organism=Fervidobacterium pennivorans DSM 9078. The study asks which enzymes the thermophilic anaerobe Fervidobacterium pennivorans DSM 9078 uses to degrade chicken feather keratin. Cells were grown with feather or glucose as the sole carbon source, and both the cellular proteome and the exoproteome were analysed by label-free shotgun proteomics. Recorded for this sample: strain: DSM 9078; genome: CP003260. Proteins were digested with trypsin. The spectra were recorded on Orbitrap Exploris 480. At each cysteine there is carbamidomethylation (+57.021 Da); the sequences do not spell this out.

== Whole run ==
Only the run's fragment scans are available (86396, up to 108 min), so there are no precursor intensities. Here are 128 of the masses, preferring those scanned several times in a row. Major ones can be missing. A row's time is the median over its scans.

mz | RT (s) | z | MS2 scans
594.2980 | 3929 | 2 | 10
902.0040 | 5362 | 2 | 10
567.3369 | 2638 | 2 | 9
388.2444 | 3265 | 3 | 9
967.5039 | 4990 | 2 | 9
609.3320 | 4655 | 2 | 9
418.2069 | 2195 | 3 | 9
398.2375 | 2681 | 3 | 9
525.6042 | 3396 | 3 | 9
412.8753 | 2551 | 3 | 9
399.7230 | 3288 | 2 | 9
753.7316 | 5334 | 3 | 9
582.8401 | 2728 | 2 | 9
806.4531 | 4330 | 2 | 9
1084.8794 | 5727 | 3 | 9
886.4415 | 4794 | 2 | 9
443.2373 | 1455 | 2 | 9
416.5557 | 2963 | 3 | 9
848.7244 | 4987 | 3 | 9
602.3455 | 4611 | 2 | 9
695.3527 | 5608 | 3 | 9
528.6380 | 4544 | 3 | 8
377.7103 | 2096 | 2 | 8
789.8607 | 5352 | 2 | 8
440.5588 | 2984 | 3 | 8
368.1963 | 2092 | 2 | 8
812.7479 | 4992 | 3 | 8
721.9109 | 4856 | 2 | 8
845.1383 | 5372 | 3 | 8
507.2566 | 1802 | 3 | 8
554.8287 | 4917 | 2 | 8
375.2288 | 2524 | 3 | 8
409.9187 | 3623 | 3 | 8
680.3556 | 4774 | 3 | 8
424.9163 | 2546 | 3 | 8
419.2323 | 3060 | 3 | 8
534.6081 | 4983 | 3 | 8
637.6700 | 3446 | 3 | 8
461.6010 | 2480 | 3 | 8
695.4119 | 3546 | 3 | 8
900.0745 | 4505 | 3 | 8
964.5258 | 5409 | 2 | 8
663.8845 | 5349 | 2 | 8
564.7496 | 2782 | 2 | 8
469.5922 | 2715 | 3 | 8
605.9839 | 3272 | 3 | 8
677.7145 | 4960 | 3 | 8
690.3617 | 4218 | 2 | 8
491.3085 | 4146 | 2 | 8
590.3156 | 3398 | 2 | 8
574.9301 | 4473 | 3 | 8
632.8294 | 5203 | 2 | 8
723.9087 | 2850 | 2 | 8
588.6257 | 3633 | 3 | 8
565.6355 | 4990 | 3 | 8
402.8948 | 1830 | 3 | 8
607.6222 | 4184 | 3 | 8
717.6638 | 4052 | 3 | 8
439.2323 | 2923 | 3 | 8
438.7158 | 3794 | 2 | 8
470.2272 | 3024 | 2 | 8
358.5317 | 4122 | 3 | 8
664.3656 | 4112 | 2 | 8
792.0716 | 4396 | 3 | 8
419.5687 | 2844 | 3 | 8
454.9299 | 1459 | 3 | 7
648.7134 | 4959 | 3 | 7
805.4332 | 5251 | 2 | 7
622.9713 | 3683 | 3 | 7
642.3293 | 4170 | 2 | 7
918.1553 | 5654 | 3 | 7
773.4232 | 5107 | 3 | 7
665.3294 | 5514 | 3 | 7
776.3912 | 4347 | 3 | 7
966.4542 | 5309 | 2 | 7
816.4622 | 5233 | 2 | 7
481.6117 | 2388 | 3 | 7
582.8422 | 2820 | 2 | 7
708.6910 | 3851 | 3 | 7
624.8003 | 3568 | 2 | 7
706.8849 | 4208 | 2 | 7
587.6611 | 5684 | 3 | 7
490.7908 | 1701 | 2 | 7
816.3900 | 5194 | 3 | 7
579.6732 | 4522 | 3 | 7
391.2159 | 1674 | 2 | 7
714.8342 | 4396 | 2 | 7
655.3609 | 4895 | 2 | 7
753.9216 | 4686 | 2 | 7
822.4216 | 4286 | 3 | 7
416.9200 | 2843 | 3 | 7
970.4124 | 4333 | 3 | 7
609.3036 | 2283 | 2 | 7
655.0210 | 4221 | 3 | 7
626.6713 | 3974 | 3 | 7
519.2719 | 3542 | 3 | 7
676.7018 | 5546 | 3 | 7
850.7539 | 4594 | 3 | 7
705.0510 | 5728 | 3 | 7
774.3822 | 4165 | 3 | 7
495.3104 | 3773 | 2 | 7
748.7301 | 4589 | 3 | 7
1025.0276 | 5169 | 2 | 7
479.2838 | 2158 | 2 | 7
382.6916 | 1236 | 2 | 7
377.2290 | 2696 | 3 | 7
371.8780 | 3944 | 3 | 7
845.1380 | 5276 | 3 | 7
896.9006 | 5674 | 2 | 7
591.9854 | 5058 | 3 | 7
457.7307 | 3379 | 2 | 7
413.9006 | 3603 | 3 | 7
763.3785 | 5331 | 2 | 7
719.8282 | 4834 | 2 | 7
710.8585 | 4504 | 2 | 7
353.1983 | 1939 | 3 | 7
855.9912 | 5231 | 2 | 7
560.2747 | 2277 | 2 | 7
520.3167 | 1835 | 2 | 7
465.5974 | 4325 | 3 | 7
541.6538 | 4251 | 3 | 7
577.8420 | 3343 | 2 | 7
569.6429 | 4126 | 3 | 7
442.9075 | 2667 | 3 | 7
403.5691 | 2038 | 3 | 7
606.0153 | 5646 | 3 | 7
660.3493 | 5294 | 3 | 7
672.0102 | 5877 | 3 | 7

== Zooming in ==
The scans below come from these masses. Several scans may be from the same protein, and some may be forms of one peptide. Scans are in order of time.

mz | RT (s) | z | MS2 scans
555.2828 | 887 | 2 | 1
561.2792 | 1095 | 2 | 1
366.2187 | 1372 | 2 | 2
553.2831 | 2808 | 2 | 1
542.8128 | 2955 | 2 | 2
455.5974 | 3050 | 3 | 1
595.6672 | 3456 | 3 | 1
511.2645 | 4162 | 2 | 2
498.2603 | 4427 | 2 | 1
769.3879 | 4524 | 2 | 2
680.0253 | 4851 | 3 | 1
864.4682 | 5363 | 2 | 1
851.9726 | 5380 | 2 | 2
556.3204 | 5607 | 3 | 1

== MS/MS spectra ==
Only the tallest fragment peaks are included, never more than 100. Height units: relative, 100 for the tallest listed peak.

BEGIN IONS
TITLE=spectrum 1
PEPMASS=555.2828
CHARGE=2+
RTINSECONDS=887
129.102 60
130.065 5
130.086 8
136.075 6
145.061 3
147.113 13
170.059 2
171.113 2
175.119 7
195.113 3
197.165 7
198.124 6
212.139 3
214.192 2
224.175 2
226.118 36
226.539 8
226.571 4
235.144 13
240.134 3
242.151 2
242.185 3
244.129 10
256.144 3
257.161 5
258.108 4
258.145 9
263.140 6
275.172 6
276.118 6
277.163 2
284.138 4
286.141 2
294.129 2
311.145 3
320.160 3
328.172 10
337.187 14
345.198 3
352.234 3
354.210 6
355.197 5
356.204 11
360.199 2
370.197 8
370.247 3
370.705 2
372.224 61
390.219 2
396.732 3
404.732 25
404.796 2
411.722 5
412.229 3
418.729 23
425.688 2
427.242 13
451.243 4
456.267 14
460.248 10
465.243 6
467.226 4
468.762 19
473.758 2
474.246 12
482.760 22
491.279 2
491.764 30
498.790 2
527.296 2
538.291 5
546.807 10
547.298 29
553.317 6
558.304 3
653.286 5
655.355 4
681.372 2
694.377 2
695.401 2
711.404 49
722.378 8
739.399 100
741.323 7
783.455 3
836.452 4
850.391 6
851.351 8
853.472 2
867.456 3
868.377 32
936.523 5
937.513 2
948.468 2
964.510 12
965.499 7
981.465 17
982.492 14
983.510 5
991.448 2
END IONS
Interpreted peaks: {"immonium Y": 136.08, "y(1)": 175.12, "a(2)": 214.19, "b(2)-H2O": 224.18, "b(2)": 242.19, "b(3)-H2O": 352.23, "b(3)": 370.25, "y(7)-H2O 2+": 425.69, "y(3)": 467.23, "y(5)": 653.29, "y(7)-NH3": 851.35, "y(7)": 868.38, "y(8)": 981.47}
Call: KIQSGEYER
ID confidence: highly likely, 90%
Other possibilities: -
From: Sugar-phosphate isomerase, RpiB/LacA/LacB family (Ferpe_1229, H9UCS4)

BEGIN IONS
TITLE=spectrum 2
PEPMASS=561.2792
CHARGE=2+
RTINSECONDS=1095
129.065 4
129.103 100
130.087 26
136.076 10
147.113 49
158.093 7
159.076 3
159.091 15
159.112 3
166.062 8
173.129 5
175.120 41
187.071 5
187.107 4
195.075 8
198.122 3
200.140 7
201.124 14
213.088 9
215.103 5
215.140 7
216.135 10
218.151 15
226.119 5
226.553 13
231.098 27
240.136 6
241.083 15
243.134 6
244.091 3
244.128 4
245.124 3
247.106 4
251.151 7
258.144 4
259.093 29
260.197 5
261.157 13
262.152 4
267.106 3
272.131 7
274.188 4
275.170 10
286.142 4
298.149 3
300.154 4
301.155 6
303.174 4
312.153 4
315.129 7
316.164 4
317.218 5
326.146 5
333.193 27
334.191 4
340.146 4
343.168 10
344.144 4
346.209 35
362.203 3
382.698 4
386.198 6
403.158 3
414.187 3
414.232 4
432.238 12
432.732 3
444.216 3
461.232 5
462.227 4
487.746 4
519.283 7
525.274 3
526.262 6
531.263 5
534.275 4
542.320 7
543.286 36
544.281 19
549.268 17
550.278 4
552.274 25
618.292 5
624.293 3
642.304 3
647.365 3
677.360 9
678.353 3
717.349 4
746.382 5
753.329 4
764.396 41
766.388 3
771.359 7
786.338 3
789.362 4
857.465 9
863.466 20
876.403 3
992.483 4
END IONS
Interpreted peaks: {"y(1)-H2O": 129.10, "y(1)-NH3": 130.09, "y(1)": 147.11, "immonium W": 159.09, "a(2)": 231.10, "b(2)-H2O": 241.08, "b(2)": 259.09, "y(2)-NH3": 316.16, "y(2)": 333.19, "y(6) 2+": 382.70, "y(7) 2+": 432.24, "y(4)-H2O": 531.26, "y(4)": 549.27, "parent-H2O 2+": 552.27, "y(5)": 677.36, "y(6)-H2O": 746.38, "y(6)": 764.40, "b(7)-H2O": 771.36, "b(7)": 789.36, "y(7)": 863.47}
Call: EEVSKSEWK
ID confidence: almost certain, 99%
Other possibilities: -
From: Type II secretory pathway, component PulD (Ferpe_1676, H9UDZ1)

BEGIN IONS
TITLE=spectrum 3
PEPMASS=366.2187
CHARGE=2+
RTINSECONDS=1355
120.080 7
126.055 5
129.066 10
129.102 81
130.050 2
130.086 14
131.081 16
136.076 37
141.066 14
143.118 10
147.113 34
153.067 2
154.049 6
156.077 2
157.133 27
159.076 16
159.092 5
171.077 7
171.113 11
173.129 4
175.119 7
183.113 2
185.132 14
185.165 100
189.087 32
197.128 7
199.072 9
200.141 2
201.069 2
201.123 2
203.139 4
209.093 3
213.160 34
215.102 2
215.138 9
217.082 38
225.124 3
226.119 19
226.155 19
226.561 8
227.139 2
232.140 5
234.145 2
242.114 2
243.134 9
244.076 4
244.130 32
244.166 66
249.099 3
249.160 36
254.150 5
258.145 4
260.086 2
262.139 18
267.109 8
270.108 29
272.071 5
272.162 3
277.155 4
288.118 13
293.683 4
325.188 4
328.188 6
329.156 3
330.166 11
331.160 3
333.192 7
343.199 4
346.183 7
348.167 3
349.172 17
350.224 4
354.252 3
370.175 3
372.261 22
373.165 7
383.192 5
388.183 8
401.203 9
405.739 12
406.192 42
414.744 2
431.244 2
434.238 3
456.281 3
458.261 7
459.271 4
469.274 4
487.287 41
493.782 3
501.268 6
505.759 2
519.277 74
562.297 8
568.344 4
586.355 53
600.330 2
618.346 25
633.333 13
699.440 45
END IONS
Interpreted peaks: {"y(1)-H2O": 129.10, "y(1)-NH3": 130.09, "y(1)": 147.11, "a(2)": 185.17, "b(2)": 213.16, "y(2)-H2O": 244.13, "int IGS": 258.15, "int GSD": 260.09, "y(2)": 262.14, "y(3)-H2O": 331.16, "y(3)": 349.17, "y(4)-H2O": 388.18, "y(4)": 406.19, "y(5)-H2O": 501.27, "y(5)": 519.28, "y(6)-H2O": 600.33, "y(6)": 618.35}
Call: IVIGSDK
ID confidence: almost certain, 98%
Other possibilities: -
From: Sugar-phosphate isomerase, RpiB/LacA/LacB family (Ferpe_1229, H9UCS4)
Looks chimeric with: IASELVDKPK, 3+, precursor 367.22. Ions: y(2) 244.17, b(3) 272.16, y(3) 372.26, b(4) 401.20, y(4) 487.29, y(5) 586.36, y(6) 699.44

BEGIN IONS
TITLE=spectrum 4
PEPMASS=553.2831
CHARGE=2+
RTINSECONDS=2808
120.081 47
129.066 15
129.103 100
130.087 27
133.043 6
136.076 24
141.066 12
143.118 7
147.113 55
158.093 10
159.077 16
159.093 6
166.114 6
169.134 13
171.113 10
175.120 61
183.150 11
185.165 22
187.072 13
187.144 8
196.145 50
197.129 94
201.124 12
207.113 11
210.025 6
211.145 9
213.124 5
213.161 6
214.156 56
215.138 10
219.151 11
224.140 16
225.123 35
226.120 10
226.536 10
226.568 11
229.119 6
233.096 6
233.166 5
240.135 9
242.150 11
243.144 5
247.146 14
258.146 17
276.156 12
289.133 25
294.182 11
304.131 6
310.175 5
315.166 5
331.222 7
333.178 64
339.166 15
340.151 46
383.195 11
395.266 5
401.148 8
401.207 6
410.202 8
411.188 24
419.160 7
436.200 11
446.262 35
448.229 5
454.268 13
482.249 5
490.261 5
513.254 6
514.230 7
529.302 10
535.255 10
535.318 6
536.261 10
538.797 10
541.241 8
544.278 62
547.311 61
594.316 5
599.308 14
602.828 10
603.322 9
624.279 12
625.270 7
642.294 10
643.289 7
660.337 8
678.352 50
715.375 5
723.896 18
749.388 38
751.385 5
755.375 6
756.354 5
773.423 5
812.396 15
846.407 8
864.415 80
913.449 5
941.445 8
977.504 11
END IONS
Interpreted peaks: {"y(1)-H2O": 129.10, "y(1)-NH3": 130.09, "int LG-CO": 143.12, "y(1)": 147.11, "int DA-CO": 159.08, "int LG": 171.11, "int DA": 187.07, "int TL-CO": 187.14, "int TL-H2O": 197.13, "int LD-CO": 201.12, "a(2)": 214.16, "int TL": 215.14, "b(2)-H2O": 224.14, "b(2)-NH3": 225.12, "int LD": 229.12, "int MT": 233.10, "b(2)": 242.15, "y(2)-H2O": 258.15, "y(2)": 276.16, "int AMT": 304.13, "y(3)-H2O": 315.17, "y(3)": 333.18, "b(3)-H2O": 339.17, "b(3)-NH3": 340.15, "int TLGE": 401.21, "b(4)-H2O": 410.20, "b(4)-NH3": 411.19, "int DAMT": 419.16, "y(4)": 446.26, "y(5)-H2O": 529.30, "b(5)-H2O": 541.24, "parent-H2O 2+": 544.28, "y(5)": 547.31, "b(6)-H2O": 642.29, "y(6)-H2O": 660.34, "y(6)": 678.35, "y(7)": 749.39, "b(7)-H2O": 755.38, "b(8)-H2O": 812.40, "y(8)-H2O": 846.41, "y(8)": 864.42, "b(9)-H2O": 941.45, "y(9)": 977.50}
Call: QLDAMTLGEK
ID confidence: almost certain, 99%
Other possibilities: -
From: ABC-type Fe3+-siderophore transport system, permease component (Ferpe_0796, H9UBL9)

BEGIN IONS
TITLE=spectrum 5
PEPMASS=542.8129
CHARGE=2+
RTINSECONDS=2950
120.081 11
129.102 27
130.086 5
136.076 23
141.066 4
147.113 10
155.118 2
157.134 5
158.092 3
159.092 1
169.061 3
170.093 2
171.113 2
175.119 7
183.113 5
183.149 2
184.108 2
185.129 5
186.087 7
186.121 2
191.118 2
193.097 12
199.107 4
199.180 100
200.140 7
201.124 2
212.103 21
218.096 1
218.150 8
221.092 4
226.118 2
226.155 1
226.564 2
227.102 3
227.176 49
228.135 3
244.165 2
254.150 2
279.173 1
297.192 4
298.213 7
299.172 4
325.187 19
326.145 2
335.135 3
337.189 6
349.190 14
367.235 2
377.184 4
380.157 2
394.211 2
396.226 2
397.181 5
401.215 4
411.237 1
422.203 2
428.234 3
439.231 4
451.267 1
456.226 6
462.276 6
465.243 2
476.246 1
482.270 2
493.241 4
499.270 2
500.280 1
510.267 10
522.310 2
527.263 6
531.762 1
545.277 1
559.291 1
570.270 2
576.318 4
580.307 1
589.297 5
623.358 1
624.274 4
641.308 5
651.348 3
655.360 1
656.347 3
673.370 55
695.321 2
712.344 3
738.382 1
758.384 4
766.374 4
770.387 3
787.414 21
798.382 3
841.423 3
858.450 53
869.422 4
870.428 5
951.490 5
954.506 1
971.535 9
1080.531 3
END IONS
Interpreted peaks: {"y(1)-H2O": 129.10, "y(1)-NH3": 130.09, "y(1)": 147.11, "int LA-CO": 157.13, "int AN-CO": 158.09, "int NP-CO": 184.11, "int LA": 185.13, "int AN": 186.09, "a(2)": 199.18, "y(2)-H2O": 200.14, "y(2)-NH3": 201.12, "int NP": 212.10, "y(2)": 218.15, "b(2)": 227.18, "int NI": 228.14, "b(3)": 298.21, "int LAN": 299.17, "int PNI": 325.19, "int NPN": 326.15, "y(6) 2+": 337.19, "y(3)": 349.19, "y(7) 2+": 394.21, "int LANP": 396.23, "int ANPN": 397.18, "int NPNI": 439.23, "int PNIM": 456.23, "y(4)": 462.28, "int PNIMA": 527.26, "y(5)-NH3": 559.29, "y(5)": 576.32, "b(6)": 623.36, "y(6)-NH3": 656.35, "y(6)": 673.37, "y(7)-NH3": 770.39, "y(7)": 787.41, "y(8)-NH3": 841.42, "y(8)": 858.45, "y(9)-NH3": 954.51, "y(9)": 971.54}
Call: LLANPNIMAK
ID confidence: almost certain, 99%
Other possibilities: -
From: Type II secretory pathway, component PulD (Ferpe_1676, H9UDZ1)

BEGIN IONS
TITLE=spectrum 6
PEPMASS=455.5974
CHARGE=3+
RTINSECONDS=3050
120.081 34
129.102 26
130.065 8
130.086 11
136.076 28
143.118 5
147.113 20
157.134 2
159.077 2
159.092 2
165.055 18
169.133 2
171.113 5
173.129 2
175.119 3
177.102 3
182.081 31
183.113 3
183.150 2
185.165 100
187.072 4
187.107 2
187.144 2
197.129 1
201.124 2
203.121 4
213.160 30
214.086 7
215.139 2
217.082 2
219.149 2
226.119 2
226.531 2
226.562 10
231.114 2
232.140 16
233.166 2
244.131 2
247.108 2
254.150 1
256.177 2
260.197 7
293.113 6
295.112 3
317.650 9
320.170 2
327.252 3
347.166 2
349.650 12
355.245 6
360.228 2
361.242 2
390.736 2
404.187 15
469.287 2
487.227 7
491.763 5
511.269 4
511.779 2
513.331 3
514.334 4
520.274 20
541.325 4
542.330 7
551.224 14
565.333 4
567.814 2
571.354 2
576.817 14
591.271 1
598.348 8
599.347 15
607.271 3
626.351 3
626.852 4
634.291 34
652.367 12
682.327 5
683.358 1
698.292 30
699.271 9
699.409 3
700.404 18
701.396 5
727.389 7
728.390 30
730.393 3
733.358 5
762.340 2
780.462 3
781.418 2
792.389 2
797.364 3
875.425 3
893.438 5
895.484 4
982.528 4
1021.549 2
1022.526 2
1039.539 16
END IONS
Against scan 3, the neutral mass is about 633.35 Da heavier. Recurring here: scan 3's b(2) and y(1). Shifted by that mass: that scan's y(2) to 895.48 (y(8) here), y(3) to 982.53 (y(9) here), y(4) to 1039.54 (y(10) here).
Interpreted peaks: {"immonium F": 120.08, "y(1)-H2O": 129.10, "y(1)-NH3": 130.09, "y(1)": 147.11, "a(2)": 185.17, "b(2)": 213.16, "y(2)": 260.20, "y(3)": 361.24, "y(7) 2+": 390.74, "y(9) 2+": 491.76, "y(10)-H2O 2+": 511.27, "y(10) 2+": 520.27, "y(5)": 565.33, "y(11)-H2O 2+": 567.81, "y(11) 2+": 576.82, "y(12) 2+": 626.35, "y(12) 2+ isotope": 626.85, "y(6)": 652.37, "y(7)": 780.46, "y(8)": 895.48, "y(9)": 982.53, "y(10)": 1039.54}
Call: IVIGSDKSGFTLK
ID confidence: almost certain, 99%
Other possibilities: -
From: Sugar-phosphate isomerase, RpiB/LacA/LacB family (Ferpe_1229, H9UCS4)
Looks chimeric with: LVFM[+15.9949]GDGR, 2+, precursor 455.73. Ions: y(1) 175.12, y(2) 232.14, y(3) 347.17, b(3) 360.23, y(4) 404.19, y(5) 551.22, y(6) 698.29, y(7) 797.36

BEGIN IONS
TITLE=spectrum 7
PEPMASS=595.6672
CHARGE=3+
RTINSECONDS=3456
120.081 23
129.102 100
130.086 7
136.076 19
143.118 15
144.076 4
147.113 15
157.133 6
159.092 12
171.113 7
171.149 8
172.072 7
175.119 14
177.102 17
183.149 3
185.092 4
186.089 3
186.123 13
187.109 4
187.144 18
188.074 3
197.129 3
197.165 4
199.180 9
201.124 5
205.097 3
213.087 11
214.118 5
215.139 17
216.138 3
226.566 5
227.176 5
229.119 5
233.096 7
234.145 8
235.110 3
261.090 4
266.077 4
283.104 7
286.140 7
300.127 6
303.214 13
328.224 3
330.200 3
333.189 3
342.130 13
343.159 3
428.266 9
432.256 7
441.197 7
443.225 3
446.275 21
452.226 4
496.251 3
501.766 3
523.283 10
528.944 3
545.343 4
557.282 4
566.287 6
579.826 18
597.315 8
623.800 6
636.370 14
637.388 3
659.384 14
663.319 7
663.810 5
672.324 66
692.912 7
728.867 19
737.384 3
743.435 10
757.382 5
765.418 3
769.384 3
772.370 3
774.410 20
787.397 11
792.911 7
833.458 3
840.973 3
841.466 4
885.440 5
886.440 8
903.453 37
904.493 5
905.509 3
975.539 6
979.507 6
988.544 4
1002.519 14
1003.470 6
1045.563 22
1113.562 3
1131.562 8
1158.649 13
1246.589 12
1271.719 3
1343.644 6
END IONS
Interpreted peaks: {"y(1)-H2O": 129.10, "y(1)-NH3": 130.09, "a(2)": 144.08, "y(1)": 147.11, "b(2)": 172.07, "y(2)": 234.15, "b(3)-NH3": 283.10, "b(3)": 300.13, "b(5)-H2O": 496.25, "y(10) 2+": 523.28, "y(11) 2+": 579.83, "y(12) 2+": 636.37, "y(13) 2+": 692.91, "y(14) 2+": 743.44, "y(9)": 988.54, "y(10)": 1045.56, "y(11)": 1158.65}
Call: NGQTLIIGGLAREEVSK
ID confidence: almost certain, 99%
Other possibilities: -
From: Type II secretory pathway, component PulD (Ferpe_1676, H9UDZ1)

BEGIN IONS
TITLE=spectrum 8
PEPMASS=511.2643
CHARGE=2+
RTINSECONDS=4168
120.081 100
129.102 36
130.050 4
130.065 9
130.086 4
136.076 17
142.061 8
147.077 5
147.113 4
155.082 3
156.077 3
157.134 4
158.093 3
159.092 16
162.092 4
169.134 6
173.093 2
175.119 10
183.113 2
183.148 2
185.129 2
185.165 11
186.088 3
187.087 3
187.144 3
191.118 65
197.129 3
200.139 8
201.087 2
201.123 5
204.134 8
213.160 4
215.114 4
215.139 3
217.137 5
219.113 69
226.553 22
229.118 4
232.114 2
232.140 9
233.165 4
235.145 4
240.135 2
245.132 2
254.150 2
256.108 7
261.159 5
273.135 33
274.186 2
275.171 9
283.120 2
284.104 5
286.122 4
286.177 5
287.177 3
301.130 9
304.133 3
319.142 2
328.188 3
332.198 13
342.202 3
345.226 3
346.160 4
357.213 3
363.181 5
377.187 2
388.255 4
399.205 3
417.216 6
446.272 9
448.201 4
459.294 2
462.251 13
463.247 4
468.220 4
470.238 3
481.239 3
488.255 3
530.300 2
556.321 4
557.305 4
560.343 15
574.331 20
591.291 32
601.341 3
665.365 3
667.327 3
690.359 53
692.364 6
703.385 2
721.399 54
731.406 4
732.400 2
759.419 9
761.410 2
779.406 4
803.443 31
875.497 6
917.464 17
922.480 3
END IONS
Interpreted peaks: {"immonium F": 120.08, "y(1)-NH3": 158.09, "immonium W": 159.09, "y(1)": 175.12, "y(2)-NH3": 215.11, "y(2)": 232.14, "a(2)": 273.14, "b(2)-H2O": 283.12, "b(2)-NH3": 284.10, "b(2)": 301.13, "y(3)": 345.23, "y(4)": 446.27, "b(3)": 448.20, "y(5)-H2O": 556.32, "y(5)-NH3": 557.31, "y(5)": 574.33, "y(6)-H2O": 703.39, "y(6)": 721.40}
Call: NWFQTLGR
ID confidence: almost certain, 99%
Other possibilities: -
From: ABC-type Fe3+-siderophore transport system, permease component (Ferpe_0796, H9UBL9)
Looks chimeric with: AFIVEVMGR, 2+, precursor 511.28. Ions: b(2) 219.11, b(3) 332.20, y(3) 363.18, y(4) 462.25, y(5) 591.29, y(6) 690.36, y(7) 803.44

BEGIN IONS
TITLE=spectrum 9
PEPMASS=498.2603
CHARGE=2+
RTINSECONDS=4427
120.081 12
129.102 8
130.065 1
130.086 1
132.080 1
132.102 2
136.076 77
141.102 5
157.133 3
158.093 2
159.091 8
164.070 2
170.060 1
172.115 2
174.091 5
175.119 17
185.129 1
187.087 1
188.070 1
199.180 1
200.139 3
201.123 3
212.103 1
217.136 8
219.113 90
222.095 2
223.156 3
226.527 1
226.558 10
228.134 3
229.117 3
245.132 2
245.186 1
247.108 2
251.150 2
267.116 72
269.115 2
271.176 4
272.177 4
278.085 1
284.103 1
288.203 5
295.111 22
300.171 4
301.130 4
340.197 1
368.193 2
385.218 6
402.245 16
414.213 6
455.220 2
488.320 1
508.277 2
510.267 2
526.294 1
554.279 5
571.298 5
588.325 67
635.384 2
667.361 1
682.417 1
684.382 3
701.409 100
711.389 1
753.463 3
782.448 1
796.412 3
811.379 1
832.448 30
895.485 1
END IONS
Interpreted peaks: {"immonium Y": 136.08, "y(1)-NH3": 158.09, "immonium W": 159.09, "y(1)": 175.12, "int NL-CO": 200.14, "int MI-CO": 217.14, "int NL": 228.13, "int MI": 245.13, "a(2)": 267.12, "y(2)-NH3": 271.18, "int IW-CO": 272.18, "y(2)": 288.20, "b(2)": 295.11, "int IW": 300.17, "int WN": 301.13, "y(3)-NH3": 385.22, "y(3)": 402.25, "int IWN": 414.21, "y(4)-NH3": 571.30, "y(4)": 588.33, "y(5)-NH3": 684.38, "y(5)": 701.41, "y(6)": 832.45}
Call: YMIWNLR
ID confidence: almost certain, 99%
Other possibilities: -
From: ABC-type Fe3+-siderophore transport system, permease component (Ferpe_0796, H9UBL9)

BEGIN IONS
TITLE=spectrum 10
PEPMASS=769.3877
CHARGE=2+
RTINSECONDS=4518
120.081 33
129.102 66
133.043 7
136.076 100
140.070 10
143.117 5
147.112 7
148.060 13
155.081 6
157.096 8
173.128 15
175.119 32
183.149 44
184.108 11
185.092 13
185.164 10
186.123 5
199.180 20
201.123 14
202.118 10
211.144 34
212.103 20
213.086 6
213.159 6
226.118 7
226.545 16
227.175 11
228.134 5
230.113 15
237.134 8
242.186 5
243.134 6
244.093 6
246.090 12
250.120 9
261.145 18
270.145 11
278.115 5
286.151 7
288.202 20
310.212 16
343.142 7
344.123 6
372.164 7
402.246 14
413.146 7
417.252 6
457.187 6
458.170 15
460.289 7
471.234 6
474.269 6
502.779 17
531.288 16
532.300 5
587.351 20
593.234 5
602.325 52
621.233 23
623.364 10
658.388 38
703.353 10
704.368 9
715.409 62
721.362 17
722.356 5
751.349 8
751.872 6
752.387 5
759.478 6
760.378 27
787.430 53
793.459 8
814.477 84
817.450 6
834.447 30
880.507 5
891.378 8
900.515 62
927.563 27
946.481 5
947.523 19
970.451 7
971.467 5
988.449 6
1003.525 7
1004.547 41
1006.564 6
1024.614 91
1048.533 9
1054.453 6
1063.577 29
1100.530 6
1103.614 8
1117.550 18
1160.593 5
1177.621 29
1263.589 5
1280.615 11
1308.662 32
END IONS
Interpreted peaks: {"immonium Y": 136.08, "y(1)": 175.12, "a(2)": 202.12, "b(2)-H2O": 212.10, "b(2)-NH3": 213.09, "b(2)": 230.11, "y(2)": 288.20, "b(3)-H2O": 343.14, "b(4)-H2O": 457.19, "b(4)-NH3": 458.17, "y(5)": 587.35, "b(5)-NH3": 621.23, "y(6)": 658.39, "b(6)": 751.35, "parent-H2O 2+": 760.38, "y(7)": 787.43, "y(8)": 900.52, "y(9)": 1063.58, "y(10)-NH3": 1160.59, "y(10)": 1177.62, "y(11)": 1308.66}
Call: QTMNYLEAGIELR
ID confidence: almost certain, 99%
Other possibilities: -
From: Type II secretory pathway, component PulD (Ferpe_1676, H9UDZ1)
Looks chimeric with: ILKEFNEENYPIVIAEVQR, 3+, precursor 768.74. Ions: b(2) 227.18, y(3) 402.25, y(4) 531.29, y(5) 602.33, y(6) 715.41, y(7) 814.48, y(8) 927.56, y(9) 1024.61, b(9) 1117.55, b(10) 1280.62

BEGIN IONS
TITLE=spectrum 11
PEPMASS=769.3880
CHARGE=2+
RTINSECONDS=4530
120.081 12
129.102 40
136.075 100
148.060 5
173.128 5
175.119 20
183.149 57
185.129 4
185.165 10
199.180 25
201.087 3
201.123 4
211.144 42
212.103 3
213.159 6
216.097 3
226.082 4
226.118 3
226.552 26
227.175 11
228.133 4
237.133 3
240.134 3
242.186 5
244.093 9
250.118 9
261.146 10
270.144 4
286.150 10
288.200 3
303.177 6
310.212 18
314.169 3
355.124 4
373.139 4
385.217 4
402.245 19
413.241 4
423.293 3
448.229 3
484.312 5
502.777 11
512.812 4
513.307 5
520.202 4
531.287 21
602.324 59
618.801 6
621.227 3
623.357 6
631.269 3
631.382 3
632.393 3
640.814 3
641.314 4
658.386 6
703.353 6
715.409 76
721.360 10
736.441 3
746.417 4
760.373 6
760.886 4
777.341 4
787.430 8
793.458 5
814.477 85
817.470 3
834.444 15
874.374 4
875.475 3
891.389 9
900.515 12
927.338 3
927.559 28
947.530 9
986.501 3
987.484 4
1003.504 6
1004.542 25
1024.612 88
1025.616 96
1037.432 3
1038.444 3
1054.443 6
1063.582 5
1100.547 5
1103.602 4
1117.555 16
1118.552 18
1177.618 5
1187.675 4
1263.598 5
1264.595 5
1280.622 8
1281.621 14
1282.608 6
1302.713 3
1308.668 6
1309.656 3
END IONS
The same precursor as scan 10 and at about the same time. Shared peaks include that scan's y(1), y(2), y(6), y(7), y(8), y(9), y(10) and y(11).
Interpreted peaks: {"immonium Y": 136.08, "y(1)": 175.12, "b(2)-H2O": 212.10, "y(2)": 288.20, "y(7)-H2O 2+": 385.22, "y(4)-NH3": 513.31, "b(5)-NH3": 621.23, "y(6)": 658.39, "parent-H2O 2+": 760.37, "y(7)": 787.43, "y(8)": 900.52, "y(9)": 1063.58, "y(10)": 1177.62, "y(11)": 1308.67}
Call: QTMNYLEAGIELR
ID confidence: highly likely, 90%
Other possibilities: -
From: Type II secretory pathway, component PulD (Ferpe_1676, H9UDZ1)
Looks chimeric with: ILKEFNEENYPIVIAEVQR, 3+, precursor 768.74. Ions: b(2) 227.18, y(2) 303.18, y(3) 402.25, b(4) 484.31, y(4) 531.29, y(5) 602.32, b(5) 631.38, y(6) 715.41, y(7) 814.48, y(8) 927.56, b(8) 1003.50, y(9) 1024.61, b(9) 1117.56, y(10) 1187.68, b(10) 1280.62

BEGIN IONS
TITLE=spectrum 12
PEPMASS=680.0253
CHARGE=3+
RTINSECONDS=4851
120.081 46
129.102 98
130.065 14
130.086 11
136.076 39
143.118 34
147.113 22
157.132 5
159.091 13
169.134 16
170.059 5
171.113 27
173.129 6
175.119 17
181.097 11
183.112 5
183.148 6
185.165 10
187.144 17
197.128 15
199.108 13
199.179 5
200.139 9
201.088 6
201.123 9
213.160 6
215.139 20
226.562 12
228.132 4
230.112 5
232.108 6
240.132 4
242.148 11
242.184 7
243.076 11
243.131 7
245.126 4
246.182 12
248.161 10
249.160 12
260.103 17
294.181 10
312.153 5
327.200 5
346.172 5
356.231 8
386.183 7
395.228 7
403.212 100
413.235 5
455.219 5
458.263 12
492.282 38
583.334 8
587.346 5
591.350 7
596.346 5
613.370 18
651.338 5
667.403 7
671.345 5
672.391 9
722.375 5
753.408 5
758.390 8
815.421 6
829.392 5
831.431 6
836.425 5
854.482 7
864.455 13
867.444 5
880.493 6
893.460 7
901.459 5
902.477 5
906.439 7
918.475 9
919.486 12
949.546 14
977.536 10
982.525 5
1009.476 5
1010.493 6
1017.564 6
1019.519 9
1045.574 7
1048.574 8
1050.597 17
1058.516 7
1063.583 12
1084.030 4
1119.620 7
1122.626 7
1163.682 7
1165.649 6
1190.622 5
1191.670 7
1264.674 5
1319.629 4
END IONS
Interpreted peaks: no ion series assigned
Call: no reliable match
Several fragments fit a peptide of similar m/z: IKVGIYIDDEGNMVPFTK, 3+, precursor 680.36. Ions: y(1) 147.11, b(2) 242.18, y(2) 248.16, y(3) 395.23, y(4) 492.28, y(5) 591.35, y(8) 893.46, b(9) 1017.56

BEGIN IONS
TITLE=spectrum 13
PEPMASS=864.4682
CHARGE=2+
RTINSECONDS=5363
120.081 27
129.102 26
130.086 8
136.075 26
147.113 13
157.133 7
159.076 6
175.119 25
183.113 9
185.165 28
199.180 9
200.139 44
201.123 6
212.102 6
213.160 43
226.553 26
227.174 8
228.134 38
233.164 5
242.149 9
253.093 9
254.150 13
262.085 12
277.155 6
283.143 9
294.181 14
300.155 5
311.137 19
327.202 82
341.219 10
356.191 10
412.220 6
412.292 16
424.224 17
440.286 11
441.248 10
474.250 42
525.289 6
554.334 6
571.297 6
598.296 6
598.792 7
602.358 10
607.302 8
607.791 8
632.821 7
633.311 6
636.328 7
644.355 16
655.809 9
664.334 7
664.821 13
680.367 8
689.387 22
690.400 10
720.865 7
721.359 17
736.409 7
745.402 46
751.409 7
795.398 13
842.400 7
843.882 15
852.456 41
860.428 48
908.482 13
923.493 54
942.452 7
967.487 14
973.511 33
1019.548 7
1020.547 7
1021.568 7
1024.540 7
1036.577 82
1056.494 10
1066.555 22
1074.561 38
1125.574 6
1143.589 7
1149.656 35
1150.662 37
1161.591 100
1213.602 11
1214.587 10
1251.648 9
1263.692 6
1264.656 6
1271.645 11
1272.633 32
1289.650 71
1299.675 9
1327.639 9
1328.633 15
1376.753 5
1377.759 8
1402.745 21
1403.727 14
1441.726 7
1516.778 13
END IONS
Interpreted peaks: no ion series assigned
Call: not identified
Several fragments fit a peptide of similar m/z: GTIGTIHATDVM[+15.9949]NLILAYSGRLEK, 3+, precursor 863.79. Ions: y(1) 147.11, b(2) 159.08, y(5) 602.36, b(8) 751.41, b(9) 852.46, y(8) 923.49, b(10) 967.49, y(9) 1036.58, b(11) 1066.56, y(10) 1149.66, b(13) 1327.64

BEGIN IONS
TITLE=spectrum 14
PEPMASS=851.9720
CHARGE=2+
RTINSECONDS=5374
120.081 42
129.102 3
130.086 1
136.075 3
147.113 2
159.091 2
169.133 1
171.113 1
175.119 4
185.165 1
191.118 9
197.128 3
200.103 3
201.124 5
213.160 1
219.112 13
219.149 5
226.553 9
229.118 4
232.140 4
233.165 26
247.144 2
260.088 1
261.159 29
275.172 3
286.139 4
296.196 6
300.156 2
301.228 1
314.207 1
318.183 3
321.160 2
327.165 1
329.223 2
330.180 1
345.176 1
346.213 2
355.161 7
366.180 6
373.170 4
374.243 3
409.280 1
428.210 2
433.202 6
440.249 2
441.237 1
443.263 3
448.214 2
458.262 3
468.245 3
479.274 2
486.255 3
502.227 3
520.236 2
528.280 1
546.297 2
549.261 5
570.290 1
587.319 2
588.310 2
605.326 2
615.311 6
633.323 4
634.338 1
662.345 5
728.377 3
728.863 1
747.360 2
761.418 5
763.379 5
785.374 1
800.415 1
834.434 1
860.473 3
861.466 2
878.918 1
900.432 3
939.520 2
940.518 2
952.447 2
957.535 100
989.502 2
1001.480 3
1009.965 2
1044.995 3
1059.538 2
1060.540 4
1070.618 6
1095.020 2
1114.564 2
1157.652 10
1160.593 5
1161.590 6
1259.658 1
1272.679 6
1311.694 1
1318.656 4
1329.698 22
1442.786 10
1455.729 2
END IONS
Interpreted peaks: {"immonium F": 120.08, "int PV-CO": 169.13, "int IG": 171.11, "y(1)": 175.12, "int VI-CO": 185.17, "int PV": 197.13, "int SI": 201.12, "int VI": 213.16, "y(2)": 232.14, "a(2)": 233.17, "int GDS": 260.09, "b(2)": 261.16, "int IGD": 286.14, "int PVV": 296.20, "int VIT": 314.21, "int FIG": 318.18, "int IGDS": 373.17, "b(3)": 374.24, "int IPVV": 409.28, "y(4)": 448.21, "y(9) 2+": 479.27, "b(5)-H2O": 528.28, "y(5)": 549.26, "a(6)": 605.33, "b(6)-H2O": 615.31, "b(6)": 633.32, "y(6)": 662.35, "y(7)": 761.42, "y(9)-H2O": 939.52, "y(9)": 957.54, "y(10)": 1070.62, "y(11)": 1157.65, "y(12)": 1272.68, "y(13)-H2O": 1311.69, "y(13)": 1329.70, "y(14)": 1442.79}
Call: IFIGDSIPVVITSEGR
ID confidence: almost certain, 99%
Other possibilities: -
From: Type II secretory pathway, component PulD (Ferpe_1676, H9UDZ1)
Looks chimeric with: FAFVADFWNHGFLTHGCLSAGAK, 3+, precursor 851.74. Ions: y(1) 147.11, b(2) 219.11, y(3) 275.17, b(3) 366.18, y(8) 763.38, y(9) 900.43, y(10) 1001.48, y(11) 1114.56, y(13) 1318.66

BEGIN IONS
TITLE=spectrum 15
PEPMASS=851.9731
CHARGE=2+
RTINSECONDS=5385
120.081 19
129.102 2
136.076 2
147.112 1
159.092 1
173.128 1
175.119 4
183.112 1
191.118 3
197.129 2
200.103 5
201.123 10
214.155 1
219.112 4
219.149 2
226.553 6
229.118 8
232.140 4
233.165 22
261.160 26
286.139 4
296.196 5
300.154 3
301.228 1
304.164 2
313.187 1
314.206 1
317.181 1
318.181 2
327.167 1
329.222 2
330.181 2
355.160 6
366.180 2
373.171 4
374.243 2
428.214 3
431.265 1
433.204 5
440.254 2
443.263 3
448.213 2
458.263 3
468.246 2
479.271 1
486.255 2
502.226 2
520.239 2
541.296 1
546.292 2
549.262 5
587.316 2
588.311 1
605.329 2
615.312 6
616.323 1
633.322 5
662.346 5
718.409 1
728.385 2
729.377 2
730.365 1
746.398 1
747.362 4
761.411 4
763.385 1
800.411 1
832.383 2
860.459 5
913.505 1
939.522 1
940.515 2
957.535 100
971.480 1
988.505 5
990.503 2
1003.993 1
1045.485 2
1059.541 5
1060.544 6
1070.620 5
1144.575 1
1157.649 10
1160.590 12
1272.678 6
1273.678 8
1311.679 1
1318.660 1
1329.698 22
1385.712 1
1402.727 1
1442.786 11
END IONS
Same precursor as scan 14 and at about the same time. Recurring here: scan 14's y(7), y(9), y(9) 2+, y(10), y(11), y(12), y(13) and y(14).
Interpreted peaks: {"immonium F": 120.08, "int SI-CO": 173.13, "y(1)": 175.12, "int SI-H2O": 183.11, "int PV": 197.13, "int SI": 201.12, "y(2)": 232.14, "a(2)": 233.17, "b(2)": 261.16, "int IGD": 286.14, "int PVV": 296.20, "int VIT": 314.21, "int FIG": 318.18, "int IGDS": 373.17, "b(3)": 374.24, "b(4)": 431.27, "y(4)": 448.21, "y(9) 2+": 479.27, "b(5)": 546.29, "y(5)": 549.26, "a(6)": 605.33, "b(6)-H2O": 615.31, "b(6)": 633.32, "y(6)": 662.35, "y(7)": 761.41, "y(9)-H2O": 939.52, "y(9)-NH3": 940.52, "y(9)": 957.54, "y(10)": 1070.62, "y(11)": 1157.65, "y(12)": 1272.68, "y(13)-H2O": 1311.68, "y(13)": 1329.70, "y(14)": 1442.79}
Call: IFIGDSIPVVITSEGR
ID confidence: almost certain, 99%
Other possibilities: -
From: Type II secretory pathway, component PulD (Ferpe_1676, H9UDZ1)
Looks chimeric with: DIAQLTAQINSLEER, 2+, precursor 850.94. Ions: b(2) 229.12, b(3) 300.15, b(4) 428.21, y(3) 433.20, b(5) 541.30, y(6) 747.36, y(8) 988.51, y(9) 1059.54, y(10) 1160.59, y(11) 1273.68

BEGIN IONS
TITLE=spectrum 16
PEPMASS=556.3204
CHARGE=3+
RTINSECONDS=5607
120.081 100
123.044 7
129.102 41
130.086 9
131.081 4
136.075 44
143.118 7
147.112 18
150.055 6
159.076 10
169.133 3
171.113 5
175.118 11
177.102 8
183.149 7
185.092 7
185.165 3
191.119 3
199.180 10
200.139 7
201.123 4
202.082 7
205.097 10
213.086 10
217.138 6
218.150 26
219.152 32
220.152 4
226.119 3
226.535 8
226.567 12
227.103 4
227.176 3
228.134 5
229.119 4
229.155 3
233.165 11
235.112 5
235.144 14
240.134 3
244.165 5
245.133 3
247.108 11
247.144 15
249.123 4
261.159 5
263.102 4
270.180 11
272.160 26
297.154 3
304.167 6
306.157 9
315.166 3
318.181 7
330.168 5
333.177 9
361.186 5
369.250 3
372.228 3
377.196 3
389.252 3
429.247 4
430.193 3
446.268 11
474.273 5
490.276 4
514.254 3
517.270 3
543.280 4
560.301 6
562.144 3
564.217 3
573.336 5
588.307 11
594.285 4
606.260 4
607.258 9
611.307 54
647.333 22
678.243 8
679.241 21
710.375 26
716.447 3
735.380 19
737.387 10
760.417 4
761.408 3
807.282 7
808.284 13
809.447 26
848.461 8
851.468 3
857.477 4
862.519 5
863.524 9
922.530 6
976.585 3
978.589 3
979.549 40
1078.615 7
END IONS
Interpreted peaks: {"immonium F": 120.08, "a(2)": 131.08, "b(2)": 159.08, "y(1)": 175.12, "a(3)": 244.17, "int VGL": 270.18, "b(3)": 272.16, "int GFV": 304.17, "y(5) 2+": 306.16, "int IGF": 318.18, "int GFVG": 361.19, "int VGLV": 369.25, "y(3)": 377.20, "y(9) 2+": 490.28, "y(4)": 514.25, "y(5)-NH3": 594.29, "y(5)": 611.31, "y(6)": 710.38, "y(7)": 809.45, "y(8)": 922.53, "y(9)": 979.55, "y(10)": 1078.62}
Call: TGIIGFVGLVVPHMAR
ID confidence: almost certain, 99%
Other possibilities: -
From: ABC-type Fe3+-siderophore transport system, permease component (Ferpe_0796, H9UBL9)

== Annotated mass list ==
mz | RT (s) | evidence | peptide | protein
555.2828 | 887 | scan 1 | KIQSGEYER | Sugar-phosphate isomerase, RpiB/LacA/LacB family (H9UCS4)
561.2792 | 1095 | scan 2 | EEVSKSEWK | Type II secretory pathway, component PulD (H9UDZ1)
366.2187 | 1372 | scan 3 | IVIGSDK | Sugar-phosphate isomerase, RpiB/LacA/LacB family (H9UCS4)
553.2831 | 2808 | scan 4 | QLDAMTLGEK | ABC-type Fe3+-siderophore transport system, permease component (H9UBL9)
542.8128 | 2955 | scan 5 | LLANPNIMAK | Type II secretory pathway, component PulD (H9UDZ1)
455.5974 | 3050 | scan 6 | IVIGSDKSGFTLK | Sugar-phosphate isomerase, RpiB/LacA/LacB family (H9UCS4)
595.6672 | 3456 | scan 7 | NGQTLIIGGLAREEVSK | Type II secretory pathway, component PulD (H9UDZ1)
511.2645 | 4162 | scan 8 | NWFQTLGR | ABC-type Fe3+-siderophore transport system, permease component (H9UBL9)
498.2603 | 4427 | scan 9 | YMIWNLR | ABC-type Fe3+-siderophore transport system, permease component (H9UBL9)
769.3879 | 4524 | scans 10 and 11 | QTMNYLEAGIELR | Type II secretory pathway, component PulD (H9UDZ1)
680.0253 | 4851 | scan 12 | not assigned | -
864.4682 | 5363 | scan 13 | not assigned | -
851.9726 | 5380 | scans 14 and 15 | IFIGDSIPVVITSEGR | Type II secretory pathway, component PulD (H9UDZ1)
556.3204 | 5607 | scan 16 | TGIIGFVGLVVPHMAR | ABC-type Fe3+-siderophore transport system, permease component (H9UBL9)

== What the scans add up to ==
- Scans 1, 3 and 6: 3 peptides of Sugar-phosphate isomerase, RpiB/LacA/LacB family (Ferpe_1229, H9UCS4). These scans cover residues 6-18 and 56-64 of its 160 residues.
- Scans 2, 5, 7, 10, 11, 14 and 15: 5 peptides of Type II secretory pathway, component PulD (Ferpe_1676, H9UDZ1). These scans cover residues 1247-1256, 1263-1291 and 1338-1358 of its 1395 residues.
- Scans 4, 8, 9 and 16: 4 peptides of ABC-type Fe3+-siderophore transport system, permease component (Ferpe_0796, H9UBL9). These scans cover residues 6-13, 52-58, 214-223 and 254-269 of its 333 residues.